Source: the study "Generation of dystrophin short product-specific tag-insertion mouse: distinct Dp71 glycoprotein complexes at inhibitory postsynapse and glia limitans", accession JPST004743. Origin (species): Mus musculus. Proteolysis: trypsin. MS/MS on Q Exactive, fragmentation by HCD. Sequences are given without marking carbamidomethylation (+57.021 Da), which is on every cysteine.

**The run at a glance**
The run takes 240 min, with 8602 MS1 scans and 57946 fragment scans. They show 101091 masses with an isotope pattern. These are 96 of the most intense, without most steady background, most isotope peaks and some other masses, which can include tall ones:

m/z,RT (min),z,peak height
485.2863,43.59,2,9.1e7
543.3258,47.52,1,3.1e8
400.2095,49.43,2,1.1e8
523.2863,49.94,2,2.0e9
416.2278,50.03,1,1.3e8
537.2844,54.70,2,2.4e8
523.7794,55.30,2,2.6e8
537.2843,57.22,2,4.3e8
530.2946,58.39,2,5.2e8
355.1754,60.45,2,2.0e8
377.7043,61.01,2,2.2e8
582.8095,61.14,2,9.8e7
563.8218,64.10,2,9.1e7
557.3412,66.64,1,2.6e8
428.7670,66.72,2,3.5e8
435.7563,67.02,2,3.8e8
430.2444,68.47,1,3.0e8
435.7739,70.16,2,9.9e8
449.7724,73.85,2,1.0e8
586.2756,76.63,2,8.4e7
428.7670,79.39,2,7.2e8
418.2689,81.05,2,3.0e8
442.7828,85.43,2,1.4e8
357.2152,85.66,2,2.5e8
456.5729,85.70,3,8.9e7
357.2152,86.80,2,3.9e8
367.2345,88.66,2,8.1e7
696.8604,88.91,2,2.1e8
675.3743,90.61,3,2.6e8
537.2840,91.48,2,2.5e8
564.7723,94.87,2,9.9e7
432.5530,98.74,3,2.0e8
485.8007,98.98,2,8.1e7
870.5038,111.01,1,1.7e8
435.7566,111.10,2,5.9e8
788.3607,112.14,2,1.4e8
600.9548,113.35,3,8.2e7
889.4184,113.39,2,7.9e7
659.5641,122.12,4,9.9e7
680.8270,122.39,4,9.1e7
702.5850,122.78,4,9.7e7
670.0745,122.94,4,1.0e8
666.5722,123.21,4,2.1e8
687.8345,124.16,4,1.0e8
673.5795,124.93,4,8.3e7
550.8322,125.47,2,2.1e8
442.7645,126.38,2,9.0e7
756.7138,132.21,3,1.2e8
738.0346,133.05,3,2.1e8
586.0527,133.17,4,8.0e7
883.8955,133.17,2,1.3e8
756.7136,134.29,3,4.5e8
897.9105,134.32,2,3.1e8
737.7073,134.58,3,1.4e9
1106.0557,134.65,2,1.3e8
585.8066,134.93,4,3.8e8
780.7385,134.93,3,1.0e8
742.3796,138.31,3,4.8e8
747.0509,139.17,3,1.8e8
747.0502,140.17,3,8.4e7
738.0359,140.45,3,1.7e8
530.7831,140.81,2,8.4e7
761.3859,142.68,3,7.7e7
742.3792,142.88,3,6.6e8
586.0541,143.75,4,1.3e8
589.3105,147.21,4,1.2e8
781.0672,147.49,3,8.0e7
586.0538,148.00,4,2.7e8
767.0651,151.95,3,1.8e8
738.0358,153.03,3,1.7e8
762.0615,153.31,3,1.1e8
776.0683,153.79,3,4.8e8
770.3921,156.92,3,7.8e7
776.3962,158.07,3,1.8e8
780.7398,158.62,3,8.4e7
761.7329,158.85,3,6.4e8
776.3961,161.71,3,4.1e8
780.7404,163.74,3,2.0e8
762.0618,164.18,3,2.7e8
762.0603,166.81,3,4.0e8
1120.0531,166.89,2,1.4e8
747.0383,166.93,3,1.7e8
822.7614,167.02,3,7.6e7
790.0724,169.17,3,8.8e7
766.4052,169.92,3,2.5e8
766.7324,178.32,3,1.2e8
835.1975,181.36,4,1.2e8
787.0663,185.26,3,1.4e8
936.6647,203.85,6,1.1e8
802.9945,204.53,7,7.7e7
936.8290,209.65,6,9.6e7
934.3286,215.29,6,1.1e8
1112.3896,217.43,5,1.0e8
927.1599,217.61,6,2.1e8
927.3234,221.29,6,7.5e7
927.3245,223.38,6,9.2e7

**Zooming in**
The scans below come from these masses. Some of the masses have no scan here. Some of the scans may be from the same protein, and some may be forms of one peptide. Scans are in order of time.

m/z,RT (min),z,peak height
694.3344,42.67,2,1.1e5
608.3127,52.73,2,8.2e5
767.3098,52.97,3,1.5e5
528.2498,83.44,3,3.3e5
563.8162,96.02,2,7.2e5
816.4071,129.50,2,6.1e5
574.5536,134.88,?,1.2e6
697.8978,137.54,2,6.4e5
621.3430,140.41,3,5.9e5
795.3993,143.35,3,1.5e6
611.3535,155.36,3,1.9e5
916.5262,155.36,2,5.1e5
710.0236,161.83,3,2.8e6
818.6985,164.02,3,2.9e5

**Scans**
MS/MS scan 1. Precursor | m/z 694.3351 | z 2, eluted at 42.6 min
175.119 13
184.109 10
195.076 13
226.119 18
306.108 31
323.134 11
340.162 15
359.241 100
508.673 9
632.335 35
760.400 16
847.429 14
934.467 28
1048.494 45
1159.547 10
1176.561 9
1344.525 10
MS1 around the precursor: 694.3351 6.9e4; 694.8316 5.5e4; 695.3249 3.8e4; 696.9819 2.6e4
Ion assignments: y(1) +R at 175.119, y(6) at 632.335, y(7) +Q at 760.400, y(8) +S at 847.429, y(9) +S at 934.467, y(10) +N at 1048.494, y(11) +Q at 1176.561, b(3) +NPQ at 340.162, y(11)-NH3 at 1159.547, b(2)-NH3 at 195.076, b(3)-NH3 at 323.134, a(2) at 184.109, internal PQ at 226.119
Peptide candidates:
* NPQNSSQSAD[Methyl]GLR | 0.45
* NPQNSSQSADGLR[Methyl] | 0.25
* something unlisted | 0.30
Too few site-determining ions to place the modification firmly.

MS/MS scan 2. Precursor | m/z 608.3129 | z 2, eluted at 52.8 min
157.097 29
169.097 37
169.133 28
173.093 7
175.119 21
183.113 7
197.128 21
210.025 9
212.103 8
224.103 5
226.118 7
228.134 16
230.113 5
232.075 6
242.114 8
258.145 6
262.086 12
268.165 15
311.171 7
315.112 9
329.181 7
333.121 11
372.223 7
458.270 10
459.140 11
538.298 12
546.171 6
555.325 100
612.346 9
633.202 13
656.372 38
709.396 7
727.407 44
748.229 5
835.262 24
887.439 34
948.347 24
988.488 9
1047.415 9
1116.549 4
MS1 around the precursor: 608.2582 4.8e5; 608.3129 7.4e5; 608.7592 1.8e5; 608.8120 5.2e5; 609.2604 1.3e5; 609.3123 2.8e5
Ion assignments: y(1) +R at 175.119, y(4) +PSV at 458.270, y(5) +P at 555.325, y(6) +T at 656.372, y(7) +A at 727.407, y(8) +C at 887.439, y(9) +T at 988.488, y(11) +GA at 1116.549, b(2) +VG at 157.097, b(3) +A at 228.134, b(4) +T at 329.181, y(5)-NH3 at 538.298, y(7)-H2O at 709.396, b(4)-H2O at 311.171, internal AT at 173.093, internal GAT-H2O at 212.103, internal GAT at 230.113, internal CA at 232.075, internal TC at 262.086, internal ATC-H2O at 315.112, internal ATC at 333.121
Peptide candidates:
* VGATCATPPSVR | 0.99

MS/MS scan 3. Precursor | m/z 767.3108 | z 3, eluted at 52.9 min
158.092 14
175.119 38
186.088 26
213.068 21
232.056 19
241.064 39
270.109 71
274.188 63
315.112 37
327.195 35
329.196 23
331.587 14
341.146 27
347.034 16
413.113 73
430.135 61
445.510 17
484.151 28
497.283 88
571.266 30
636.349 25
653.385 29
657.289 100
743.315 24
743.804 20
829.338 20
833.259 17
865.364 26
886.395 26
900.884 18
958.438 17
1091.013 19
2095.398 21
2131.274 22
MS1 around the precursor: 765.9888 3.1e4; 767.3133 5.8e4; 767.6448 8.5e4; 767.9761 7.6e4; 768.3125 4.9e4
Ion assignments: y(1) +R at 175.119, y(3) +GP at 329.196, y(5) +PA at 497.283, y(6) +R at 653.385, y(6)^2+ at 327.195, y(10)^2+ at 571.266, y(12)^2+ +GD at 657.289, y(14)^2+ +GD at 743.315, y(16)^2+ +GD at 829.338, b(3) +CPG at 315.112, b(4) +D at 430.135, y(1)-NH3 at 158.092, internal PGD at 270.109, internal PGDA at 341.146
Peptide candidates:
* CPGDAAAGDGDGDEDEDRPAGPR | 0.90

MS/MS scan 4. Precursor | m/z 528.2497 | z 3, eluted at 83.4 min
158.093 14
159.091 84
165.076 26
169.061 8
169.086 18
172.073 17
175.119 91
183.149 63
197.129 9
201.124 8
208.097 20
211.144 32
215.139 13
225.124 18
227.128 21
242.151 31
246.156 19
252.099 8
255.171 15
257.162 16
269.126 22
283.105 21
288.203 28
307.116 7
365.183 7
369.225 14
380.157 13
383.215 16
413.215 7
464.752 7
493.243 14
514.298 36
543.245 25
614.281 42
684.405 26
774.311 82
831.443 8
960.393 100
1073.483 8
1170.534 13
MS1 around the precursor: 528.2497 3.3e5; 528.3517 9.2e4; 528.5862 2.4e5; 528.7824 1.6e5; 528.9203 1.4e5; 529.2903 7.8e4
Ion assignments: y(1) +R at 175.119, y(2) +A at 246.156, y(3) +H at 383.215, y(4) +C at 543.245, y(5) +A at 614.281, y(6) +C at 774.311, y(7) +W at 960.393, y(8) +L at 1073.483, y(9) +P at 1170.534, b(2) +LQ at 242.151, b(4) +GN at 413.215, y(1)-NH3 at 158.093, b(2)-NH3 at 225.124, b(5)-NH3 at 493.243, internal GN at 172.073, internal PL-CO at 183.149, internal PL at 211.144, internal GNP at 269.126, immonium W at 159.091
Peptide candidates:
* LQGNPLWCACHAR | 0.99

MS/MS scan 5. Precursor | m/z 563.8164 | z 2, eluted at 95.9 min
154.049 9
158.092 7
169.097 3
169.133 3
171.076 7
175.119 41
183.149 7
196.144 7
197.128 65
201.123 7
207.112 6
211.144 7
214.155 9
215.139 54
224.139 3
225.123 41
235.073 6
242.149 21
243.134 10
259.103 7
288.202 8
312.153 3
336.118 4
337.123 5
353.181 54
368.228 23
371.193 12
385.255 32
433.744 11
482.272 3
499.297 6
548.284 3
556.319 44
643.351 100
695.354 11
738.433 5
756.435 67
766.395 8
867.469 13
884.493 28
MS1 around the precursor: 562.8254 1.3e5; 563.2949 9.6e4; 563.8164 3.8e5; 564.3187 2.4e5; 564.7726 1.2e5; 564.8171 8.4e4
Ion assignments: y(1) +R at 175.119, y(2) +L at 288.202, y(3) +P at 385.255, y(4) +N at 499.297, y(5) +G at 556.319, y(6) +S at 643.351, y(7) +L at 756.435, y(8) +Q at 884.493, b(2) +EL at 243.134, b(3) +Q at 371.193, y(1)-NH3 at 158.092, y(3)-NH3 at 368.228, y(4)-NH3 at 482.272, y(8)-NH3 at 867.469, y(8)-H2O^2+ at 433.744, b(2)-H2O at 225.123, b(3)-H2O at 353.181, a(2) at 215.139, internal PL-CO at 183.149, internal LS at 201.123, internal PL at 211.144, internal LQ-CO at 214.155, internal LQ at 242.149, internal SGN at 259.103
Peptide candidates:
* ELQLSGNPLR | 0.99

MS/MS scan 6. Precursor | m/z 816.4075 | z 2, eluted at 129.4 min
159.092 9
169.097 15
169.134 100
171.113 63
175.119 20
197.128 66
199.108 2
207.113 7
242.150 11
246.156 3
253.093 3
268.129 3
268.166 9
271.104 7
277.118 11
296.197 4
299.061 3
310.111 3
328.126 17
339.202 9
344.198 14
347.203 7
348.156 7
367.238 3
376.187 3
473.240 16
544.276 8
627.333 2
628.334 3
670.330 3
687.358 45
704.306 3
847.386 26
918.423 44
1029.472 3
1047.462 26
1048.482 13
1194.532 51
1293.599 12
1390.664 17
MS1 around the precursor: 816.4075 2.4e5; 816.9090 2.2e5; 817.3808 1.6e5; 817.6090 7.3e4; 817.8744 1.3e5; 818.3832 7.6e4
Ion assignments: y(1) +R at 175.119, y(2) +A at 246.156, y(3) +T at 347.203, y(6) +PGW at 687.358, y(7) +C at 847.386, y(8) +A at 918.423, y(9) +E at 1047.462, y(10) +F at 1194.532, y(11) +V at 1293.599, y(12) +P at 1390.664, b(2) +VA at 171.113, b(3) +A at 242.150, b(4) +P at 339.202, y(6)-NH3 at 670.330, internal AP at 169.097, internal PV-CO at 169.134, internal PV at 197.128, internal APV at 268.166, internal FE at 277.118, internal PVF at 344.198, internal FEA at 348.156, internal VFE at 376.187, internal PVFE at 473.240, internal PVFEA at 544.276, internal PVFEAC at 704.306, immonium W at 159.092
Peptide candidates:
* VAAPVFEACPGWTAR | 0.99

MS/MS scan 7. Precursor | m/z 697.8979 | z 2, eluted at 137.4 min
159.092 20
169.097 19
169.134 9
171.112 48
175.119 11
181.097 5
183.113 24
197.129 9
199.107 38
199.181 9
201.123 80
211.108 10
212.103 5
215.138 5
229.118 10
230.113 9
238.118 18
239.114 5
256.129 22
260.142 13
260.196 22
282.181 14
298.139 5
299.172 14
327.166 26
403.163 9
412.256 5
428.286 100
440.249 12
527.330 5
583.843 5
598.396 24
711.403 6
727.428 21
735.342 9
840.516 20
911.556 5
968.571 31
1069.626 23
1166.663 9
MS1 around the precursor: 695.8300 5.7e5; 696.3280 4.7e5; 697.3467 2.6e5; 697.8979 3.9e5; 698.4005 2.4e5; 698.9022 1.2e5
Ion assignments: y(2) +LK at 260.196, y(4) +PA at 428.286, y(6) +GL at 598.396, y(7) +E at 727.428, y(8) +L at 840.516, y(9) +A at 911.556, y(10) +G at 968.571, y(11) +T at 1069.626, y(12) +P at 1166.663, y(12)^2+ at 583.843, b(2) +EV at 229.118, b(2)-H2O at 211.108, a(2) at 201.123, internal PA at 169.097, internal VP-CO at 169.134, internal GL at 171.112, internal PT-H2O at 181.097, internal VP at 197.129, internal PT at 199.107, internal TGA-H2O at 212.103, internal TGA at 230.113, internal PTG-H2O at 238.118, internal PTG at 256.129, internal LPA at 282.181, internal PTGA at 327.166, internal PTGAL at 440.249
Peptide candidates:
* EVPTGALEGLPALK | 0.99

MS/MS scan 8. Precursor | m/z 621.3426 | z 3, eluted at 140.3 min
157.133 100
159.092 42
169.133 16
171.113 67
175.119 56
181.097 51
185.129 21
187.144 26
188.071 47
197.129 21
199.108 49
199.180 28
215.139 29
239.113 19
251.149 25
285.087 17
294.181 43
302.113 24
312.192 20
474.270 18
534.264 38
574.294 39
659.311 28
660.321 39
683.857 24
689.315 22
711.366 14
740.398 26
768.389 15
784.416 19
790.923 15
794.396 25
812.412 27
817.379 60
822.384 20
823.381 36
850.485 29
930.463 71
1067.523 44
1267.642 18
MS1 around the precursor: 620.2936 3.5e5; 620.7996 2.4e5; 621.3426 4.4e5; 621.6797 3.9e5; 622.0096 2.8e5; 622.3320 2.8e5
Ion assignments: y(1) +R at 175.119, y(5) at 574.294, y(6) +D at 689.315, y(7) +Q at 817.379, y(8) +L at 930.463, y(9) +H at 1067.523, y(9)^2+ at 534.264, y(11) +SL at 1267.642, y(12)^2+ +V at 683.857, y(13)^2+ +L at 740.398, y(14)^2+ +T at 790.923, b(2) +AL at 185.129, a(2) at 157.133, internal AV at 171.113, internal PT-H2O at 181.097, internal TL-CO at 187.144, internal TL-H2O at 197.129, internal PT at 199.108, internal TL at 215.139, internal LH at 251.149, internal LPT-H2O at 294.181, internal LPT at 312.192
Peptide candidates:
* ALPTLVSLHLQDNAVDR | 0.99

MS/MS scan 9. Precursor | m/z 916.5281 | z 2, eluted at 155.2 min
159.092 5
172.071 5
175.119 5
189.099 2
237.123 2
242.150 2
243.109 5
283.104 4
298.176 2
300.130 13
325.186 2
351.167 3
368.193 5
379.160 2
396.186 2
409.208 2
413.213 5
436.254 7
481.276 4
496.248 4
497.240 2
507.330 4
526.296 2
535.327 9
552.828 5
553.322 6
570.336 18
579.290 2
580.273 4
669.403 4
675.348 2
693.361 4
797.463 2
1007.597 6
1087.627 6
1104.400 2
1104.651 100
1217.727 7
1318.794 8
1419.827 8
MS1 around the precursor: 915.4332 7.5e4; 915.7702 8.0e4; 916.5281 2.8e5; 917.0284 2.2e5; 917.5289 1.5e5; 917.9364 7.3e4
Ion assignments: y(1) +R at 175.119, y(5) at 570.336, y(6) +V at 669.403, y(7) +Q at 797.463, y(9) +PL at 1007.597, y(10) +P at 1104.651, y(10)^2+ at 552.828, y(11) +L at 1217.727, y(12) +T at 1318.794, y(13) +T at 1419.827, b(2) +GN at 172.071, b(3) +Q at 300.130, b(4) +L at 413.213, y(10)-NH3 at 1087.627, b(3)-NH3 at 283.104, b(4)-NH3 at 396.186, b(5)-H2O at 496.248, b(5)-NH3 at 497.240, internal QL at 242.150, internal NQ at 243.109, internal QVP at 325.186, internal PPLQ at 436.254, internal PPLQV at 535.327
Peptide candidates:
* GNQLTTLPPLQVPGQLR | 0.99

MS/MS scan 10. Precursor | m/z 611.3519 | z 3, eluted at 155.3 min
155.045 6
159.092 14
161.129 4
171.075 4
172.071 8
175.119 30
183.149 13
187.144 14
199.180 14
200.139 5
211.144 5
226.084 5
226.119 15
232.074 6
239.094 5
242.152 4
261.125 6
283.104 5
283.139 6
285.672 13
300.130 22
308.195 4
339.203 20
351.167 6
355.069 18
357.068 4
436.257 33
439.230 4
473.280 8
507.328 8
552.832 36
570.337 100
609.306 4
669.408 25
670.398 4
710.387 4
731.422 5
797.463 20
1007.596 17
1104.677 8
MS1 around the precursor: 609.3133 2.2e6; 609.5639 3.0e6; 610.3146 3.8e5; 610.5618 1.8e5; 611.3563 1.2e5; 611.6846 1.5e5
The same neutral mass as scan 9, in a different charge state and at about the same time. Recurring here: that scan's b(2), b(3), y(1), y(5), y(6), y(7), y(9) and y(10)^2+.
Ion assignments: y(1) +R at 175.119, y(4) +GQL at 473.280, y(5) +P at 570.337, y(5)^2+ at 285.672, y(6) +V at 669.408, y(7) +Q at 797.463, y(9) +PL at 1007.596, y(10)^2+ +P at 552.832, b(2) +GN at 172.071, b(3) +Q at 300.130, b(2)-NH3 at 155.045, b(3)-NH3 at 283.104, b(7)-H2O at 710.387, internal LP-CO at 183.149, internal LP at 211.144, internal QL at 242.152, internal PGQ at 283.139, internal LPP at 308.195, internal PLQ at 339.203, internal PPLQ at 436.257
Peptide candidates:
* GNQLTTLPPLQVPGQLR | 0.99

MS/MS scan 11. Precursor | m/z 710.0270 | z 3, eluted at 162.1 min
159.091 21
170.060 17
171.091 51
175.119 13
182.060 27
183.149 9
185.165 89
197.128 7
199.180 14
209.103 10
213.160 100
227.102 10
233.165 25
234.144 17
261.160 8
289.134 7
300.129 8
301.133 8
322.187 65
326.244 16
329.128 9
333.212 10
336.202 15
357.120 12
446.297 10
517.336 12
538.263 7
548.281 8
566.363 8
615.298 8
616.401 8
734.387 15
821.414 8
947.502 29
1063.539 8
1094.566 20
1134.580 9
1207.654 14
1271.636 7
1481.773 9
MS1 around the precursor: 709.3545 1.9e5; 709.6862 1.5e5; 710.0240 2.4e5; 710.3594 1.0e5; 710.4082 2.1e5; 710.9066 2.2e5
Ion assignments: none
Peptide candidates: unidentified

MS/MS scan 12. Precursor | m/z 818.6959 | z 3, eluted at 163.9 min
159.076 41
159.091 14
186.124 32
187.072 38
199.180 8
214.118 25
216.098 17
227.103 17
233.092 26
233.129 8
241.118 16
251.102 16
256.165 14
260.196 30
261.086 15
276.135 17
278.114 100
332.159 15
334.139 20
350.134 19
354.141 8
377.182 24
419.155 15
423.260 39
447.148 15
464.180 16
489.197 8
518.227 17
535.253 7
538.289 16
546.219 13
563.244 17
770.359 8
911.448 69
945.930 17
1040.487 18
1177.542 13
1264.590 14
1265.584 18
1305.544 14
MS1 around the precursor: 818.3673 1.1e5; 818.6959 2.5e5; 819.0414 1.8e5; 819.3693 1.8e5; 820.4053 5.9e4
Ion assignments: y(2) +LK at 260.196, y(3) +Y at 423.260, y(4) +D at 538.289, y(7) +PEF at 911.448, y(8) +E at 1040.487, y(9) +H at 1177.542, y(10) +S at 1264.590, y(12)^2+ +FQ at 770.359, y(15)^2+ +YST at 945.930, b(2) +GE at 187.072, b(3) +Y at 350.134, b(4)-H2O at 447.148, b(5)-H2O at 546.219, a(2) at 159.076, internal QS at 216.098, internal EP at 227.103, internal YS-H2O at 233.092, internal YS at 251.102, internal FQ at 276.135, internal SHE at 354.141, internal TFQ at 377.182, internal PEFD at 489.197, y(10) 13C at 1265.584
Peptide candidates:
* GEYDVYSTFQSHEPEFDYLK | 0.99

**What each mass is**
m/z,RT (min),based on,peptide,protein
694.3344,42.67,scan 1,NPQNSSQSAD[Methyl]GLR (only a guess),"U2af1, if the peptide is right"
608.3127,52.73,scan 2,VGATCATPPSVR,Chadl
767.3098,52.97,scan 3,CPGDAAAGDGDGDEDEDRPAGPR,Chadl
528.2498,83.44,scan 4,LQGNPLWCACHAR,Chadl
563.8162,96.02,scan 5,ELQLSGNPLR,Chadl
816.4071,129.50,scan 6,VAAPVFEACPGWTAR,Chadl
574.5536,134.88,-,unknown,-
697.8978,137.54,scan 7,EVPTGALEGLPALK,Chadl
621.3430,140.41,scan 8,ALPTLVSLHLQDNAVDR,Chadl
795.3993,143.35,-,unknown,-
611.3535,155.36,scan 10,GNQLTTLPPLQVPGQLR,Chadl
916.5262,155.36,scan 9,GNQLTTLPPLQVPGQLR,Chadl
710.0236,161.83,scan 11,unknown,-
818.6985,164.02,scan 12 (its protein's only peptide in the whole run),GEYDVYSTFQSHEPEFDYLK,Ppp2r2c (rests on one peptide)

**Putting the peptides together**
- Scans 2, 3, 4, 5, 6, 7, 8, 9 and 10: 8 peptides of Chondroadherin-like protein (Chadl, E9Q7T7). These scans cover residues 286-302, 306-318, 356-378, 518-534, 582-605, 696-707 and 713-727 of its 748 residues.